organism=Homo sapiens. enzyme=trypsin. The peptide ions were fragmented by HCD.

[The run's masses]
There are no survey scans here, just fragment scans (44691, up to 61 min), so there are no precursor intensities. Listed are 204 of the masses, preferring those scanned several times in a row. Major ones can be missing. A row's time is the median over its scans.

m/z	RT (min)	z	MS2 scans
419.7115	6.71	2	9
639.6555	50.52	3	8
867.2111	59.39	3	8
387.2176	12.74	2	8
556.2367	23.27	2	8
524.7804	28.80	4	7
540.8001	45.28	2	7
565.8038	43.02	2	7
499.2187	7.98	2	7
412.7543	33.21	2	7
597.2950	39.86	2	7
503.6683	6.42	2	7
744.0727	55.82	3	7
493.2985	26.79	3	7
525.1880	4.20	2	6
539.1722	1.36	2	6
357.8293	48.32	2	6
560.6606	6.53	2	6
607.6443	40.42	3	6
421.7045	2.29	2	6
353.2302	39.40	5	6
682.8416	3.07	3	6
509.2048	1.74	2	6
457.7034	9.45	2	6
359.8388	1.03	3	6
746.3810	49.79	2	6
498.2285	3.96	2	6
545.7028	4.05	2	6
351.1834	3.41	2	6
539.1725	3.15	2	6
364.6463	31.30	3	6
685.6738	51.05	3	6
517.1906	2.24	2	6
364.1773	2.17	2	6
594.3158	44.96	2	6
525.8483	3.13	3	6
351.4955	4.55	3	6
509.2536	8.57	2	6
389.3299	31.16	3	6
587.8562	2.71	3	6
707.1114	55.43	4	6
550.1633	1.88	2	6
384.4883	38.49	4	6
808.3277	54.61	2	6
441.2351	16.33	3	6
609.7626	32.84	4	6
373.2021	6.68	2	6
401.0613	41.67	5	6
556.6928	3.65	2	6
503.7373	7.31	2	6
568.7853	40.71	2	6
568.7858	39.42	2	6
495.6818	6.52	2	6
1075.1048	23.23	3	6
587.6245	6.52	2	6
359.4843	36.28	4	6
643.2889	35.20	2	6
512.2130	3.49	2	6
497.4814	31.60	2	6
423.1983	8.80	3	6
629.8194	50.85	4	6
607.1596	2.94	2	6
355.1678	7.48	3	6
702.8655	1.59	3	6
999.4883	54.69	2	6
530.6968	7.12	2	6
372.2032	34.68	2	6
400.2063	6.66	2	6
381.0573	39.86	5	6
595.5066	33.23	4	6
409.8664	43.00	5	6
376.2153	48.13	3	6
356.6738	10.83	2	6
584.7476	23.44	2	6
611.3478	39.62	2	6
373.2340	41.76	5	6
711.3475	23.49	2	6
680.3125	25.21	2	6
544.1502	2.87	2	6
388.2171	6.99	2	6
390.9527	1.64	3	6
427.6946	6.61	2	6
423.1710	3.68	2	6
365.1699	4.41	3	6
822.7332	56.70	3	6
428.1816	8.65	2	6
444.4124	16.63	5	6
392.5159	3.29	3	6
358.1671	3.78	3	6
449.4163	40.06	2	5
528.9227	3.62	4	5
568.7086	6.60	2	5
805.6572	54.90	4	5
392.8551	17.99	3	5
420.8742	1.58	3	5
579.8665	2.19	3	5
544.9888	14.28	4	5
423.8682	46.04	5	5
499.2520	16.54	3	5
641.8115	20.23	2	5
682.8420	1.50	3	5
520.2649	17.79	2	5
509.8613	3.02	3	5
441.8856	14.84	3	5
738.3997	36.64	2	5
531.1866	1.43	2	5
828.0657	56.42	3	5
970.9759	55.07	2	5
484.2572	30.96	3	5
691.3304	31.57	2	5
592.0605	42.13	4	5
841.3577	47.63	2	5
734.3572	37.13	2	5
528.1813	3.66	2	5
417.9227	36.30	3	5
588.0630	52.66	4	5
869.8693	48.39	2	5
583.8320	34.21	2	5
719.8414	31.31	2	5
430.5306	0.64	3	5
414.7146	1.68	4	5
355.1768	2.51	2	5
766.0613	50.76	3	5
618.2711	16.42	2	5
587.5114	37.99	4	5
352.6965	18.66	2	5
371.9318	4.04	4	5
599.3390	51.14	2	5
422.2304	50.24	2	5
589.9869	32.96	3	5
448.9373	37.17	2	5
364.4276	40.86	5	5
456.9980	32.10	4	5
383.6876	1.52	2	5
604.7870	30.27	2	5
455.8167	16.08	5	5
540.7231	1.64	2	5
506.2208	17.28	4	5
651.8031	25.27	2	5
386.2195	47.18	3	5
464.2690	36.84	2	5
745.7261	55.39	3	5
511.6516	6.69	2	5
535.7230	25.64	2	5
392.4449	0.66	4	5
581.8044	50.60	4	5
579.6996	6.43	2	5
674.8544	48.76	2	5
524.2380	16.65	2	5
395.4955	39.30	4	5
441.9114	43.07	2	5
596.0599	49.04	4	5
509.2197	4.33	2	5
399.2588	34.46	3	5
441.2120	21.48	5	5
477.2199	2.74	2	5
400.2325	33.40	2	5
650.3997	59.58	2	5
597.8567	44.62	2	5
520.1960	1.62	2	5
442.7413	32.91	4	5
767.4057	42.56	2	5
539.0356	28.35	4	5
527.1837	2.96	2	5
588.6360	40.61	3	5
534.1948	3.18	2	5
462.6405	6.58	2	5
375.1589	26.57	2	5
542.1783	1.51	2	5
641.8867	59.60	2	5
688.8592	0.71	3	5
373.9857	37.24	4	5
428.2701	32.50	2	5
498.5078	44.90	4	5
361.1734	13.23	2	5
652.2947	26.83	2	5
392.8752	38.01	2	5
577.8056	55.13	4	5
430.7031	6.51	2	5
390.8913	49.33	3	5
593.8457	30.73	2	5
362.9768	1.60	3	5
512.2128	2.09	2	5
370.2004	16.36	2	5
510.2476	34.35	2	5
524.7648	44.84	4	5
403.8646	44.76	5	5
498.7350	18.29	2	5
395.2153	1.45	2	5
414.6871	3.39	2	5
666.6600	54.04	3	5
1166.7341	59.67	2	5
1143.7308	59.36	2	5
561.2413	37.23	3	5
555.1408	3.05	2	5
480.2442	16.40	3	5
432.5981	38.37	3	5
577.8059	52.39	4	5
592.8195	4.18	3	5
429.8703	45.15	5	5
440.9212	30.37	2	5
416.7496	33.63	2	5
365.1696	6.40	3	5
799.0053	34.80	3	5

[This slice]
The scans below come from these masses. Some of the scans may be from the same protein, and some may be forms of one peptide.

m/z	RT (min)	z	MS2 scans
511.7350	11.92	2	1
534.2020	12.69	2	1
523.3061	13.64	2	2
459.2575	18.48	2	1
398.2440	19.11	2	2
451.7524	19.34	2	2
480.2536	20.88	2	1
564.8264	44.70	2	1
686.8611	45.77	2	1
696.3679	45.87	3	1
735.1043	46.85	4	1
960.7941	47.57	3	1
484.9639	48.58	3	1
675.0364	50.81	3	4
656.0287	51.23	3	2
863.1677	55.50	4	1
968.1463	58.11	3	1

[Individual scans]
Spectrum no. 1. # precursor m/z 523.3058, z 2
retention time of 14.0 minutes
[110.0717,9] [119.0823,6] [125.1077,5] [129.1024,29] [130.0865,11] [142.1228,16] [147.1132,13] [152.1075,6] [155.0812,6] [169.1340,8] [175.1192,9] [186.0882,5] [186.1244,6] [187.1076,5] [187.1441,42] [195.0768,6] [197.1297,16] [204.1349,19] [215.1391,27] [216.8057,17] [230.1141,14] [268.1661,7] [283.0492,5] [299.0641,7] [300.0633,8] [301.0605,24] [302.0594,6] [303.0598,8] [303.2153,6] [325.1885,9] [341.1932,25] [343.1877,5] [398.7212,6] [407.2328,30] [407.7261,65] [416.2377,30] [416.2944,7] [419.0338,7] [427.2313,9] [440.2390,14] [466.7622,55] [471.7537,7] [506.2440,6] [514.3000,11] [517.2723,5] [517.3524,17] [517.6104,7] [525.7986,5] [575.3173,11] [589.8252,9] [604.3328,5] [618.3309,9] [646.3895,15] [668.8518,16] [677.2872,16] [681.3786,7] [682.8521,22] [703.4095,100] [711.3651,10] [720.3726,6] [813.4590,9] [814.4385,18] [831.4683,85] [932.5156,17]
Peptide: LTQGETLRK, high
From: Delta(24)-sterol reductase (DHCR24, Q15392)
Peaks accounted for:
- y6, 703.4095
- y7, 831.4683
- y7-NH3++, 407.7261
- y8++, 466.7622
- a2, 187.1441
- y7++, 416.2377
- y7-H2O++, 407.2328
- y1-H2O, 129.1024
- b2, 215.1391
- y7-NH3, 814.4385
- y8, 932.5156
- b2-H2O, 197.1297
- y5, 646.3895
- int. TQ, 230.1141
- y1, 147.1132
- y1-NH3, 130.0865
- p-H2O++, 514.3000
- y7-H2O, 813.4590
- b3-H2O, 325.1885
- y3, 416.2944
- y2, 303.2153
- int. QG, 186.0882

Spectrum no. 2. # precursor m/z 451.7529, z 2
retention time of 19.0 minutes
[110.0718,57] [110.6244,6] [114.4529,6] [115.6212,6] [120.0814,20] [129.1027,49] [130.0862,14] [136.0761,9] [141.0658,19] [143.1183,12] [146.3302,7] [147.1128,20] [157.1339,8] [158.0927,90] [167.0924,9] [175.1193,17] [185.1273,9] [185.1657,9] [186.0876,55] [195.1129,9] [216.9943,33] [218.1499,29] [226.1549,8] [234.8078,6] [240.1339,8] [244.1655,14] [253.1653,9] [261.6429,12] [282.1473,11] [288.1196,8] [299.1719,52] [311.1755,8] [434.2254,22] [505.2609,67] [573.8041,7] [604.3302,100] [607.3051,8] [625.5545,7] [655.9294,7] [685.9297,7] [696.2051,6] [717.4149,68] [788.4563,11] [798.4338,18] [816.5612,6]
Peptide: NALVASEAK, high
From: ARF GTPase-activating protein GIT2 (GIT2, Q14161)
Peaks accounted for:
- y6, 604.3302
- a2, 158.0927
- y7, 717.4149
- y5, 505.2609
- b2, 186.0876
- b3, 299.1719
- y1-H2O, 129.1027
- y2, 218.1499
- y4, 434.2254
- y1, 147.1128
- y1-NH3, 130.0862
- b3-NH3, 282.1473
- y8, 788.4563
- int. AL, 185.1273
- int. ASE, 288.1196
- int. AL-CO, 157.1339

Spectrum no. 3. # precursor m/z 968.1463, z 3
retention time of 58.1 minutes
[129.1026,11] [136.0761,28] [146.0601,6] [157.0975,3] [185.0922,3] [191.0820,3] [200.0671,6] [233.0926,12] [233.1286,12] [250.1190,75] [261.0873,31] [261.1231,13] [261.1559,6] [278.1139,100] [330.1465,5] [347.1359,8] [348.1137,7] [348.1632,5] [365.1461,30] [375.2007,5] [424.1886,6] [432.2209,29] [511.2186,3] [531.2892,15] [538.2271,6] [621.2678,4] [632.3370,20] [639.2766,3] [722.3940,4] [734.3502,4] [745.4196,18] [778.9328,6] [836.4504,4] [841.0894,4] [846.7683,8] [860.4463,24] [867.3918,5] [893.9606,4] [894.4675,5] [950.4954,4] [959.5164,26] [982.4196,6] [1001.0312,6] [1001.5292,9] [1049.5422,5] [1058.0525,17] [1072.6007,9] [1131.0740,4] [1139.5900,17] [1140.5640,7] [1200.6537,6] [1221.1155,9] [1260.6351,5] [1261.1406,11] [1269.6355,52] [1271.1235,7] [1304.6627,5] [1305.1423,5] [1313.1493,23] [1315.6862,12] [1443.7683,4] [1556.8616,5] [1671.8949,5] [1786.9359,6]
Peptide: NYSPYYNTIDDLKDQIVDLTVGNNK, high
From: Keratin, type I cytoskeletal 9 (KRT9, P35527) (or a close relative), a common contaminant
Peaks accounted for:
- b2, 278.1139
- a2, 250.1190
- y22++, 1269.6355
- b2-NH3, 261.0873
- b3, 365.1461
- y4, 432.2209
- immonium Y, 136.0761
- y9, 959.5164
- y8, 860.4463
- y23++, 1313.1493
- y6, 632.3370
- y7, 745.4196
- y19++, 1058.0525
- y20++, 1139.5900
- y5, 531.2892
- int. PY, 261.1231
- int. PY-CO, 233.1286
- y12, 1315.6862
- y1-H2O, 129.1026
- y22-NH3++, 1261.1406
- y21++, 1221.1155
- y10, 1072.6007
- y18++ M+1, 1001.5292
- b3-H2O, 347.1359
- y22+++, 846.7683
- int. PYY, 424.1886
- y18++, 1001.0312
- y2, 261.1559
- y16, 1786.9359
- y14++, 778.9328
- y11, 1200.6537
- int. PYYN, 538.2271
- y3, 375.2007
- y15, 1671.8949
- y14, 1556.8616
- y16++ M+1, 894.4675
- y19-NH3++, 1049.5422
- y22-H2O++, 1260.6351
- y17++, 950.4954
- y15++, 836.4504
- y13++, 722.3940
- y13, 1443.7683
- y16++, 893.9606
- y20-NH3++, 1131.0740
- int. YSPY, 511.2186
- int. VG, 157.0975
- int. PYYNT, 639.2766
- int. SP, 185.0922

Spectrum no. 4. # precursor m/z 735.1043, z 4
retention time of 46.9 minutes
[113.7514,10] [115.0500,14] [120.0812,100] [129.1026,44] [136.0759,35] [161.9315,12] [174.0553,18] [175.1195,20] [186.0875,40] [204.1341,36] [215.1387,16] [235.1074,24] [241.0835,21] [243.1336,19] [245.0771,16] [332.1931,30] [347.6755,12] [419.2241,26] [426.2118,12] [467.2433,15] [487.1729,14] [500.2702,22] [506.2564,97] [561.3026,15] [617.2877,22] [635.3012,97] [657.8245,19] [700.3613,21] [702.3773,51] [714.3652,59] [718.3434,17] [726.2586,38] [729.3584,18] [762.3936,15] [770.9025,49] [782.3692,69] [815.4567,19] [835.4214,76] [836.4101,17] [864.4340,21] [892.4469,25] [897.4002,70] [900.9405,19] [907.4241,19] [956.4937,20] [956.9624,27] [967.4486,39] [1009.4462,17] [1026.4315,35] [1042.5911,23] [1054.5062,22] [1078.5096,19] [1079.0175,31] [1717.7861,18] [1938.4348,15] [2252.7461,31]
Peptide: LEKEIETYH[Carbamidomethyl]NLLEGGQEDFESSGAGK, low; else LEKEIE[Carbamidomethyl]TYHNLLEGGQEDFESSGAGK, very low
The doubt is over which residue is modified.
From: Keratin, type I cytoskeletal 9 (KRT9, P35527) (or a close relative), a common contaminant, if the peptide is right
Fragments explained for the leading candidate:
- immonium F, 120.0812
- y6, 506.2564
- y7, 635.3012
- b13++, 835.4214
- y9, 897.4002
- y8, 782.3692
- b11++, 714.3652
- b12++, 770.9025
- y1-H2O, 129.1026
- int. GQ, 186.0875
- y2, 204.1341
- immonium Y, 136.0759
- y10, 1026.4315
- b18++ M+1, 1079.0175
- y4, 332.1931
- y5, 419.2241
- b15++, 892.4469
- b4, 500.2702
- y7-H2O, 617.2877
- b18++, 1078.5096
- b10++, 657.8245
- b2, 243.1336
- a2, 215.1387
- int. ED, 245.0771
- b12-NH3++, 762.3936
- int. GG, 115.0500

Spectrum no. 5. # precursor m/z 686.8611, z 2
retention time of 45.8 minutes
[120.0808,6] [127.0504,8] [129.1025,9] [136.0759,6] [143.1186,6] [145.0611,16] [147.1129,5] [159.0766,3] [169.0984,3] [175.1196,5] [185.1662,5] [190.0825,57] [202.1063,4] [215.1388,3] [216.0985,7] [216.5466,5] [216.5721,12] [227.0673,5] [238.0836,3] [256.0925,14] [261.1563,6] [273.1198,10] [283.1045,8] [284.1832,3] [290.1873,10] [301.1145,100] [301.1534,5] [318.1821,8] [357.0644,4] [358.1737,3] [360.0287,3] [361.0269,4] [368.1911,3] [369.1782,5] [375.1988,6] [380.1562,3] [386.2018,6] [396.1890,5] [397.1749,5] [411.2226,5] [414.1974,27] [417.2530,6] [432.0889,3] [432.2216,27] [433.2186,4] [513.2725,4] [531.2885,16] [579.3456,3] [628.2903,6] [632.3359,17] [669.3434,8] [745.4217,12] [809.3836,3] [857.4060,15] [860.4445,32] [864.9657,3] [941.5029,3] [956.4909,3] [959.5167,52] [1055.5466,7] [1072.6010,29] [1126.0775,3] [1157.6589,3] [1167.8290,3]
Peptide: D[Carbamidomethyl]QIVDLTVGNNK, low; else [Carbamidomethyl]-DQIVDLTVGNNK, very low
The doubt is over which residue is modified.
From: Keratin, type I cytoskeletal 9 (KRT9, P35527) (or a close relative), a common contaminant, if the peptide is right
Fragments explained for the leading candidate:
- b2, 301.1145
- y9, 959.5167
- y8, 860.4445
- y10, 1072.6010
- b3, 414.1974
- y4, 432.2216
- y6, 632.3359
- y5, 531.2885
- a1, 145.0611
- y7, 745.4217
- a2, 273.1198
- y1-H2O, 129.1025
- b2-H2O, 283.1045
- b5, 628.2903
- y3, 375.1988
- y2, 261.1563
- a3, 386.2018
- b3-H2O, 396.1890
- y1, 147.1129
- b3-NH3, 397.1749
- b4, 513.2725
- b8, 941.5029
- int. LT, 215.1388
- y3-NH3, 358.1737

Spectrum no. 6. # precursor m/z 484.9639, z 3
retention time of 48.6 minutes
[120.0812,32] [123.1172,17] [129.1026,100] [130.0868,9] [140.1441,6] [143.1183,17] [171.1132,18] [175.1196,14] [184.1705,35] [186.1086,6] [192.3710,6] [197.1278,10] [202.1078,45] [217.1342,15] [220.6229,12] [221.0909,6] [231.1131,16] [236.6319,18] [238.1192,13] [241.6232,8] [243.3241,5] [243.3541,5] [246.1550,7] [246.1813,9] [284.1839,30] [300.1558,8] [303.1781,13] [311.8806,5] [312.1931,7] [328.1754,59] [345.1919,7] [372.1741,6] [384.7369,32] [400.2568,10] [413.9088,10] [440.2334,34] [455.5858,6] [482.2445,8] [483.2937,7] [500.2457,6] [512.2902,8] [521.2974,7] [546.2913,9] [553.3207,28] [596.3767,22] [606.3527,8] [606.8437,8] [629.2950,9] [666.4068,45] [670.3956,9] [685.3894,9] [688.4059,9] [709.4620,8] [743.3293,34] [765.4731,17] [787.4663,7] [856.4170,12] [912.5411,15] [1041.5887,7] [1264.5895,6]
Peptide: LKGLEFVLIHQR, high
From: Delta(24)-sterol reductase (DHCR24, Q15392)
Peaks accounted for:
- y5, 666.4068
- y3, 440.2334
- immonium F, 120.0812
- y4, 553.3207
- y6, 765.4731
- y7, 912.5411
- y1, 175.1196
- y2, 303.1781
- y3++, 220.6229
- b6, 688.4059
- y11++, 670.3956
- y8-H2O++, 512.2902
- y10++, 606.3527
- int. GLE, 300.1558
- y8, 1041.5887
- y8++, 521.2974
- b7, 787.4663

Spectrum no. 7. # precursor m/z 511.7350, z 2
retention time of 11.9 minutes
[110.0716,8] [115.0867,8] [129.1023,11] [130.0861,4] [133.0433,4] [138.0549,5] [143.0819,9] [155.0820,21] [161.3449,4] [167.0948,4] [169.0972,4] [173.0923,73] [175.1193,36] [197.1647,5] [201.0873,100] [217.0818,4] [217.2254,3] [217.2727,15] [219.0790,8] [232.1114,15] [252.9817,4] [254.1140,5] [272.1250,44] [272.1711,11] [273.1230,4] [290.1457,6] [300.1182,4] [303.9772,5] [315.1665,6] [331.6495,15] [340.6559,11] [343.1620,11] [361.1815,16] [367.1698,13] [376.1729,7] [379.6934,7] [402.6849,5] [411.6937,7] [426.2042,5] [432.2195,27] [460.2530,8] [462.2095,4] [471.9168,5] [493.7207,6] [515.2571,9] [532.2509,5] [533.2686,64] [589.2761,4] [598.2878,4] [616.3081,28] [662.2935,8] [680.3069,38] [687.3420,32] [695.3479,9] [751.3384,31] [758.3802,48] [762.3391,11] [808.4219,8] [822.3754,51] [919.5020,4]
Peptide: AEAAM[Oxidation]TAADR, high
From: Ubiquitin carboxyl-terminal hydrolase 30 (USP30, Q70CQ3)
Peaks accounted for:
- b2, 201.0873
- a2, 173.0923
- y5, 533.2686
- y8, 822.3754
- y8-CH4SO, 758.3802
- b3, 272.1250
- y6, 680.3069
- y1, 175.1193
- y7-CH4SO, 687.3420
- y7, 751.3384
- y6-CH4SO, 616.3081
- y4, 432.2195
- y3, 361.1815
- y6-H2O++, 331.6495
- y7-H2O++, 367.1698
- b4, 343.1620
- y6++, 340.6559
- int. AA, 143.0819
- y5-H2O, 515.2571
- int. AM[Oxidation], 219.0790
- int. AA-CO, 115.0867
- y8++, 411.6937
- y8-CH4SO++, 379.6934
- y7++, 376.1729
- a4, 315.1665
- y2, 290.1457
- b3-H2O, 254.1140
- y8-H2O++, 402.6849
- y2-NH3, 273.1230
- b7-CH4SO, 598.2878

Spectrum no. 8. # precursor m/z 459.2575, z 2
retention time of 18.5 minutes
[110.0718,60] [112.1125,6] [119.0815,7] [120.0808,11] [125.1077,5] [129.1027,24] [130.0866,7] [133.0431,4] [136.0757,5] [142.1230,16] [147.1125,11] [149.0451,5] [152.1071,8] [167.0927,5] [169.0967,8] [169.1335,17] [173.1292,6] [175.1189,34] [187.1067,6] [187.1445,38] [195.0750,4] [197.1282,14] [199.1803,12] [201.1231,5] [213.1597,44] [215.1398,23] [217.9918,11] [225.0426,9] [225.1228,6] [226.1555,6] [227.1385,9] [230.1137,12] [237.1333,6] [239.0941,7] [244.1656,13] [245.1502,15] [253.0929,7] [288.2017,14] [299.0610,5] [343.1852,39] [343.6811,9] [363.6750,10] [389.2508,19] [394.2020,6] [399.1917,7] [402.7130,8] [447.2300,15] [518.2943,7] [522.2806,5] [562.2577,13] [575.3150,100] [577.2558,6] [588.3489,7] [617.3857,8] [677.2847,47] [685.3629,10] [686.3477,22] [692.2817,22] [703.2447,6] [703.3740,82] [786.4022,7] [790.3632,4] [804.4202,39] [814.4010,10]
Against scan 1, the neutral mass is about 128.10 Da lighter. Shared peaks include scan 1's b2. Moved by the same mass: that scan's y2 to 175.1189 (y1 here), y3 to 288.2017 (y2 here), y5 to 518.2943 (y4 here), y6 to 575.3150 (y5 here), y7 to 703.3740 (y6 here).
Peptide: LTQGETLR, high
From: Delta(24)-sterol reductase (DHCR24, Q15392)
Peaks accounted for:
- y5, 575.3150
- y6, 703.3740
- y6-H2O++, 343.1852
- y7, 804.4202
- a2, 187.1445
- y1, 175.1189
- b2, 215.1398
- y6-NH3, 686.3477
- y3, 389.2508
- b2-H2O, 197.1282
- y2, 288.2017
- int. TQ, 230.1137
- y6-H2O, 685.3629
- y6-NH3++, 343.6811
- y7++, 402.7130
- y4, 518.2943
- y7-NH3++, 394.2020

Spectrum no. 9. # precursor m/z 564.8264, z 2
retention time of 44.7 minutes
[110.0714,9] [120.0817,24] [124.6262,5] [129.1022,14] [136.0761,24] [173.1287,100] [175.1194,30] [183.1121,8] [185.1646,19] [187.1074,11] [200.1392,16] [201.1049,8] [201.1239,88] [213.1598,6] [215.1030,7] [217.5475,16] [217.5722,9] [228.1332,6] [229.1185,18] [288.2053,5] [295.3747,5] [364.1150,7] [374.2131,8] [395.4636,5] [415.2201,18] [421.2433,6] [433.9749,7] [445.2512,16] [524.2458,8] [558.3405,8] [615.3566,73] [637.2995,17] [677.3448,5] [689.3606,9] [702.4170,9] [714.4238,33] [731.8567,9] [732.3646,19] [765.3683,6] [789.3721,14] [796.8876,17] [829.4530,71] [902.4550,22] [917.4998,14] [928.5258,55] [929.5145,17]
Peptide: SIVDVGLAQAR, high
From: SPRY domain-containing protein 3 (SPRYD3, Q8NCJ5)
Peaks accounted for:
- a2, 173.1287
- b2, 201.1239
- y6, 615.3566
- y8, 829.4530
- y9, 928.5258
- y7, 714.4238
- y1, 175.1194
- int. IV-CO, 185.1646
- b4, 415.2201
- y4, 445.2512
- int. VD-CO, 187.1074
- b2-H2O, 183.1121
- y5, 558.3405
- y3, 374.2131
- int. VD, 215.1030
- int. IV, 213.1598

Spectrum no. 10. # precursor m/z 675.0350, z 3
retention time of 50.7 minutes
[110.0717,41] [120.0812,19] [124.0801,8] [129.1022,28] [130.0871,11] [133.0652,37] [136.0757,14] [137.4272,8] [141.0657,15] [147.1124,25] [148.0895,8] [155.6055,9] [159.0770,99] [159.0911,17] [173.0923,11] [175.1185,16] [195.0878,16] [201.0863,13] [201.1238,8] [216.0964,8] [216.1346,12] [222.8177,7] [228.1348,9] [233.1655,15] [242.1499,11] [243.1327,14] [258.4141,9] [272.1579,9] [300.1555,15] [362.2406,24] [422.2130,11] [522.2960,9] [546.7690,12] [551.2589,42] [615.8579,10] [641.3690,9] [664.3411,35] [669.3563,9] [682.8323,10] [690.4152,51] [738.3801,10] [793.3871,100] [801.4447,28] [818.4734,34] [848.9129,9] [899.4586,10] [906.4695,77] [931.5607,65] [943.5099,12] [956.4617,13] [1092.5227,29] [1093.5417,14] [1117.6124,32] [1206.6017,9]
Peptide: HGVQELEIE[Carbamidomethyl]LQSQLSKK, fairly high
From: Keratin, type I cytoskeletal 9 (KRT9, P35527) (or a close relative), a common contaminant
Peaks accounted for:
- b7, 793.3871
- b8, 906.4695
- y8, 931.5607
- y6, 690.4152
- b5, 551.2589
- immonium H, 110.0717
- b6, 664.3411
- y7, 818.4734
- y9, 1117.6124
- b9, 1092.5227
- y13++, 801.4447
- y1-H2O, 129.1022
- y1, 147.1124
- y3, 362.2406
- b2, 195.0878
- int. IE[Carbamidomethyl], 300.1555
- int. EL, 243.1327
- b9++, 546.7690
- y16++, 943.5099
- int. SK, 216.1346
- int. LQ, 242.1499
- y1-NH3, 130.0871
- b4, 422.2130
- y10++, 615.8579
- int. VQ, 228.1348
- p-NH3+++, 669.3563
- int. QS, 216.0964
- int. LS, 201.1238

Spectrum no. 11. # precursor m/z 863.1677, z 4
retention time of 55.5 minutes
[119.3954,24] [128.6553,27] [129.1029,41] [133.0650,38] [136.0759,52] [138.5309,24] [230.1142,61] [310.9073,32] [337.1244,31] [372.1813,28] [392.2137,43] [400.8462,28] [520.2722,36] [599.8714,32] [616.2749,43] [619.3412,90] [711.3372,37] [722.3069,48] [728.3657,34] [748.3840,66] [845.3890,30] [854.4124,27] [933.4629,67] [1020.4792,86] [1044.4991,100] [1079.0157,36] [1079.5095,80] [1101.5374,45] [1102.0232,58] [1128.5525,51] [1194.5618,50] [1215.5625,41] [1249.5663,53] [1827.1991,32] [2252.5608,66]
Peptide: KDIENQYETQITQIEH[Carbamidomethyl]EVSSSGQEVQSSAK, very low; else KDIENQYETQITQIE[Carbamidomethyl]HEVSSSGQEVQSSAK, very low; else KDIENQYETQITQIEHE[Carbamidomethyl]VSSSGQEVQSSAK, very low
The doubt is over which residue is modified.
From: Keratin, type I cytoskeletal 9 (KRT9, P35527) (or a close relative), a common contaminant, if the peptide is right
Fragments explained for the leading candidate:
- y19++, 1044.4991
- y6, 619.3412
- b8, 1020.4792
- b17++ M+1, 1079.5095
- y9, 933.4629
- y7, 748.3840
- int. TQ, 230.1142
- b10, 1249.5663
- immonium Y, 136.0759
- b18++, 1128.5525
- y12, 1194.5618
- y4, 392.2137
- b10-H2O++, 616.2749
- b20++, 1215.5625
- y1-H2O, 129.1029
- b6-NH3, 711.3372
- b17++, 1079.0157
- y5, 520.2722
- b6, 728.3657

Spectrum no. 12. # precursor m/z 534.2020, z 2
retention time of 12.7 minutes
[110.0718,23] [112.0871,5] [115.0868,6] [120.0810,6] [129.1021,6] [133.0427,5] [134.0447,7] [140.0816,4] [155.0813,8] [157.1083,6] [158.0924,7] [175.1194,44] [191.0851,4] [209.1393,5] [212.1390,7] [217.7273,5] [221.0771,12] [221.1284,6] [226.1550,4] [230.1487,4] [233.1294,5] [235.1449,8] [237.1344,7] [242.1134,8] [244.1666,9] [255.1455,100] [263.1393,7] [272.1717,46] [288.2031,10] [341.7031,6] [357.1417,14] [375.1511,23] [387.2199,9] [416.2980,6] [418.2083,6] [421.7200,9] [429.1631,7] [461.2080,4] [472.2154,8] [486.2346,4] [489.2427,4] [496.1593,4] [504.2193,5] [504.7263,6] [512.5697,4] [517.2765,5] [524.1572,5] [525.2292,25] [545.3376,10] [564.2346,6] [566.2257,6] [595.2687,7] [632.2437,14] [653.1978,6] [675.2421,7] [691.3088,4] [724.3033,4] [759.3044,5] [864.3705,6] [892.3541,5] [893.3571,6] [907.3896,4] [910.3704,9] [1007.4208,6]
Peptide: QSETC[Carbamidomethyl]SPGSD, fairly high
From: Lipocalin-1 (LCN1, P31025) (or a close relative)
Peaks accounted for:
- y4, 375.1511
- y4-H2O, 357.1417
- y2, 221.0771
- b4-NH3, 429.1631
- b6-H2O, 675.2421
- y1, 134.0447
- immonium C(cam), 133.0427

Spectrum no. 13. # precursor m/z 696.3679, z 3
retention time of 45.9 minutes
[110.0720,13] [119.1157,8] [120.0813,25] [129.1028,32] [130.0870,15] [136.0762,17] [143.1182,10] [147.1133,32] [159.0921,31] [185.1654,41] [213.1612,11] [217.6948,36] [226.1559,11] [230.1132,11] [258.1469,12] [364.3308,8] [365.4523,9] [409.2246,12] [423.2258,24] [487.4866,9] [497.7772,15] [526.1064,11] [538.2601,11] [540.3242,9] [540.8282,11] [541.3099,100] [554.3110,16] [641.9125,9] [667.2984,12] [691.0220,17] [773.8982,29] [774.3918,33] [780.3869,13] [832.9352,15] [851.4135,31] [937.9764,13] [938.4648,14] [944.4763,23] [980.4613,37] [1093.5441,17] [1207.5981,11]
Peptide: LVGRDPKNNLEALEDFEK, high
From: Lipocalin-1 (LCN1, P31025)
Peaks accounted for:
- b5, 541.3099
- a2, 185.1654
- y8, 980.4613
- y1-H2O, 129.1028
- y1, 147.1133
- y7, 851.4135
- y13++, 773.8982
- immonium F, 120.0813
- y3, 423.2258
- y9, 1093.5441
- b10++, 554.3110
- b15++, 832.9352
- y1-NH3, 130.0870
- b9++, 497.7772
- y6, 780.3869
- y16++, 937.9764
- y5, 667.2984
- y2-H2O, 258.1469
- y10, 1207.5981
- b2, 213.1612
- int. PK, 226.1559
- y4, 538.2601

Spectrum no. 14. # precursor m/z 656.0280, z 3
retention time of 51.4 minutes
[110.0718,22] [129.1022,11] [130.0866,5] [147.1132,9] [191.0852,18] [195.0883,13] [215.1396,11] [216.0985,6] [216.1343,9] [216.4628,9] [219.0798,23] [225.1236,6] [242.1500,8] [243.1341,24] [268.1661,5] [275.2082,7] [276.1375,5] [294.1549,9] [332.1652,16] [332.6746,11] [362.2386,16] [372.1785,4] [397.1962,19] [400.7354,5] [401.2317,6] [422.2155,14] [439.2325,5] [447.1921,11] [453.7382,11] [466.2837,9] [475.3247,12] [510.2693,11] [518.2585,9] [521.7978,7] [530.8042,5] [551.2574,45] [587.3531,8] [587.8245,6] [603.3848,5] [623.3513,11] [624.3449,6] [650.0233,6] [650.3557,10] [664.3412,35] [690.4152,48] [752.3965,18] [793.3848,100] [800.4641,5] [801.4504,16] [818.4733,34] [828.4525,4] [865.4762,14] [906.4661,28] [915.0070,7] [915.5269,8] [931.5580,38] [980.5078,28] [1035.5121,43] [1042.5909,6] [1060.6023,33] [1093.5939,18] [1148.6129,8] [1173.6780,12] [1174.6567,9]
Relative to scan 10, this peptide measures about 57.02 Da lighter. The peaks in common include that scan's b6, b7, b8, y1, y3, y6, y7 and y8. Shifted by that mass, divided by the ion's charge: that scan's b9 to 1035.5121, b9++ to 518.2585, y9 to 1060.6023, y16++ to 915.0070.
Peptide: HGVQELEIELQSQLSKK, high
From: Keratin, type I cytoskeletal 9 (KRT9, P35527) (or a close relative), a common contaminant
Peaks accounted for:
- b7, 793.3848
- y6, 690.4152
- b5, 551.2574
- b9, 1035.5121
- y8, 931.5580
- b6, 664.3412
- y7, 818.4733
- y9, 1060.6023
- b8, 906.4661
- int. EL, 243.1341
- immonium H, 110.0718
- b7++, 397.1962
- y7-NH3, 801.4504
- y3, 362.2386
- b4, 422.2155
- b2, 195.0883
- y4, 475.3247
- y10, 1173.6780
- y1-H2O, 129.1022
- b8++, 453.7382
- b6++, 332.6746
- int. EL-CO, 215.1396
- p-NH3+++, 650.3557
- y8++, 466.2837
- y1, 147.1132
- int. SK, 216.1343
- b9++, 518.2585
- b3, 294.1549
- int. LQ, 242.1500
- y16++, 915.0070
- y9-H2O++, 521.7978
- y2, 275.2082
- y9-H2O, 1042.5909
- int. QS, 216.0985
- int. EL-H2O, 225.1236
- p-H2O+++, 650.0233
- y7-NH3++, 401.2317
- y7-H2O, 800.4641
- y5, 603.3848
- y7-H2O++, 400.7354
- y1-NH3, 130.0866
- y9++, 530.8042
- int. ELE, 372.1785
- y14-NH3++, 828.4525
Likely interfering peptide: M[Oxidation]ALDIEIATYR/2 at m/z 656.34, with b2 219.0798, b3 332.1652, y3 439.2325, b4 447.1921, y4 510.2693, y5 623.3513, y6 752.3965, y7 865.4762, y8 980.5078, y9 1093.5939

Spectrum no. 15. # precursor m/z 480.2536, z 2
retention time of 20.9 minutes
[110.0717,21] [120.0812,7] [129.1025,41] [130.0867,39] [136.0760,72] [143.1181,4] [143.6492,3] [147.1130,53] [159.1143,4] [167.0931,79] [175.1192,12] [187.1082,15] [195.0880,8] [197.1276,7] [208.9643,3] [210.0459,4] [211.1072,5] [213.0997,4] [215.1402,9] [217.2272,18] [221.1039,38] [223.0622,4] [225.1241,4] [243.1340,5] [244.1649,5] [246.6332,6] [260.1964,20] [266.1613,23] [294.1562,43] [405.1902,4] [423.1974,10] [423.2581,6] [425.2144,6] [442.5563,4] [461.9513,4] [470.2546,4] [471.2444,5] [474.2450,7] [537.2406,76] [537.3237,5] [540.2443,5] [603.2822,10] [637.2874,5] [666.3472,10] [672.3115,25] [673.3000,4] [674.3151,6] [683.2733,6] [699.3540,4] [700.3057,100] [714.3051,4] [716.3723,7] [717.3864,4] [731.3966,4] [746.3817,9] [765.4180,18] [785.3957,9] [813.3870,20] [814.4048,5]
Peptide: H[Carbamidomethyl]VENYLK, medium; else [Carbamidomethyl]-HVENYLK, very low
The doubt is over which residue is modified.
From: Delta(24)-sterol reductase (DHCR24, Q15392)
Fragments explained for the leading candidate:
- b5, 700.3057
- a1, 167.0931
- b4, 537.2406
- immonium Y, 136.0760
- y1, 147.1130
- b2, 294.1562
- y1-H2O, 129.1025
- y1-NH3, 130.0867
- a5, 672.3115
- a2, 266.1613
- immonium H, 110.0717
- y2, 260.1964
- b6, 813.3870
- y6, 765.4180
- y5, 666.3472
- b3, 423.1974
- a6, 785.3957
- y3, 423.2581
- b5-NH3, 683.2733
- p-H2O++, 471.2444
- b3-H2O, 405.1902

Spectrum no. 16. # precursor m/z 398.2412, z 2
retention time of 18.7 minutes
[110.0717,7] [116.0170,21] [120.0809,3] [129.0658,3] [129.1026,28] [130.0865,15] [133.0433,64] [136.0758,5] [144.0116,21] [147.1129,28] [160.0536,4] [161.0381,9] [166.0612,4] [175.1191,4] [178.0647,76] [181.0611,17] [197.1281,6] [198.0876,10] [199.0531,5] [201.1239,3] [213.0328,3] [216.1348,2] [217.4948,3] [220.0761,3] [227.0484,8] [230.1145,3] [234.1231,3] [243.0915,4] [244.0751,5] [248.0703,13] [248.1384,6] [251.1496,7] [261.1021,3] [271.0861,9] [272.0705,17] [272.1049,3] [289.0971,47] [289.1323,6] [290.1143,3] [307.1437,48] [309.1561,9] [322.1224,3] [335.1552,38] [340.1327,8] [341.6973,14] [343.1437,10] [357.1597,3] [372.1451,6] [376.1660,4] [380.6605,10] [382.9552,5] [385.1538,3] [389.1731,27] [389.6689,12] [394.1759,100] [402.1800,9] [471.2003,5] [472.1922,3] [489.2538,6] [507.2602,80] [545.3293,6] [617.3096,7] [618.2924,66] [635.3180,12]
Peptide: LHVEVAK, fairly high
From: 17S U2 SnRNP complex component HTATSF1 (HTATSF1, O43719)
Peaks accounted for:
- y1, 147.1129
- y1-H2O, 129.1026
- y1-NH3, 130.0865
- y6++, 341.6973
- b2, 251.1496
- immonium H, 110.0717
- y5, 545.3293
- y2-NH3, 201.1239

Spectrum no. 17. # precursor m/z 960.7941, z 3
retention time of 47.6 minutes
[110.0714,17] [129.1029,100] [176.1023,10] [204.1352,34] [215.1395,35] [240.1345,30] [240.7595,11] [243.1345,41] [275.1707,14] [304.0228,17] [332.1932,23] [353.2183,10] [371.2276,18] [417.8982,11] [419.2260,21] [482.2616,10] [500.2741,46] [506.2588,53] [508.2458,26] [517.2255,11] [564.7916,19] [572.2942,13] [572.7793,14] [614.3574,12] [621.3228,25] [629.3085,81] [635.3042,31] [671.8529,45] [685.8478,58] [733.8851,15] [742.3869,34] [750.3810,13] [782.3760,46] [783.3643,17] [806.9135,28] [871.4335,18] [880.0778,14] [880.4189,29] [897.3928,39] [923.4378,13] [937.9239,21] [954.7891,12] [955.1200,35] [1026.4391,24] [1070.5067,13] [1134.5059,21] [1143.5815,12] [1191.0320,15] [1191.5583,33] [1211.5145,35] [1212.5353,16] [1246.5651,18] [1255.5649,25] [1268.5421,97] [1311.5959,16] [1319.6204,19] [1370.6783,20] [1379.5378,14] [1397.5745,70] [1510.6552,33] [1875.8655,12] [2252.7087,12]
Peptide: LEKEIETYHNLLEGGQEDFESSGAGK, high
From: Keratin, type I cytoskeletal 9 (KRT9, P35527) (or a close relative), a common contaminant
Peaks accounted for:
- y1-H2O, 129.1029
- y13, 1268.5421
- b10++, 629.3085
- y14, 1397.5745
- b11++, 685.8478
- y6, 506.2588
- y8, 782.3760
- b4, 500.2741
- b2, 243.1345
- y9, 897.3928
- p-NH3+++, 955.1200
- a2, 215.1395
- y12, 1211.5145
- y2, 204.1352
- b6, 742.3869
- y15, 1510.6552
- y7, 635.3042
- y24+++ M+1, 880.4189
- b13++, 806.9135
- y23++, 1255.5649
- y10, 1026.4391
- y4, 332.1932
- y5, 419.2260
- y21++, 1134.5059
- y18++, 937.9239
- b11, 1370.6783
- y24++, 1319.6204
- y23-H2O++, 1246.5651
- b3, 371.2276
- immonium H, 110.0714
- b12-NH3++, 733.8851
- y22++, 1191.0320
- y24+++, 880.0778
- y3, 275.1707
- b9++, 572.2942
- p-H2O+++, 954.7891
- b9, 1143.5815
- b3-H2O, 353.2183
- b4-H2O, 482.2616

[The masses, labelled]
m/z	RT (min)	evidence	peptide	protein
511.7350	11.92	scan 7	AEAAM[Oxidation]TAADR	USP30
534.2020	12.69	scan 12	QSETC[Carbamidomethyl]SPGSD	LCN1 (or a close relative)
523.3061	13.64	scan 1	LTQGETLRK	DHCR24
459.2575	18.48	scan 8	LTQGETLR	DHCR24
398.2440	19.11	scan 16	LHVEVAK	HTATSF1
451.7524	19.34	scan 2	NALVASEAK	GIT2
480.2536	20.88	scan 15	H[Carbamidomethyl]VENYLK (site uncertain)	DHCR24
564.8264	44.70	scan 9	SIVDVGLAQAR	SPRYD3
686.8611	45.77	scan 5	D[Carbamidomethyl]QIVDLTVGNNK (only a guess)	KRT9 (or a close relative), a contaminant, if the peptide is right
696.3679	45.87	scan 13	LVGRDPKNNLEALEDFEK	LCN1
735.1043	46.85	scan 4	LEKEIETYH[Carbamidomethyl]NLLEGGQEDFESSGAGK (only a guess)	KRT9 (or a close relative), a contaminant, if the peptide is right
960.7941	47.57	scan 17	LEKEIETYHNLLEGGQEDFESSGAGK	KRT9 (or a close relative), a contaminant
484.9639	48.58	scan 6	LKGLEFVLIHQR	DHCR24
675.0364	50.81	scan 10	HGVQELEIE[Carbamidomethyl]LQSQLSKK	KRT9 (or a close relative), a contaminant
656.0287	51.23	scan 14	HGVQELEIELQSQLSKK	KRT9 (or a close relative), a contaminant
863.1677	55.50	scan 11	KDIENQYETQITQIEH[Carbamidomethyl]EVSSSGQEVQSSAK (only a guess)	KRT9 (or a close relative), a contaminant, if the peptide is right
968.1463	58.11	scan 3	NYSPYYNTIDDLKDQIVDLTVGNNK	KRT9 (or a close relative), a contaminant

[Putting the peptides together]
- Scans 1, 6, 8 and 15: 4 peptides of Delta(24)-sterol reductase (DHCR24, Q15392). These scans cover residues 20-31, 307-313 and 368-376 of its 516 residues.
- Scans 3, 10, 14 and 17: 3 peptides of Keratin, type I cytoskeletal 9 (KRT9, P35527), a common contaminant. These scans cover residues 200-224, 375-391 and 447-472 of its 623 residues. Scans 4, 5 and 11 may belong here too.
- Scans 12 and 13: 2 peptides of Lipocalin-1 (LCN1, P31025). These scans cover residues 133-150 and 167-176 of its 176 residues. 1 of the peptides could also come from a close relative.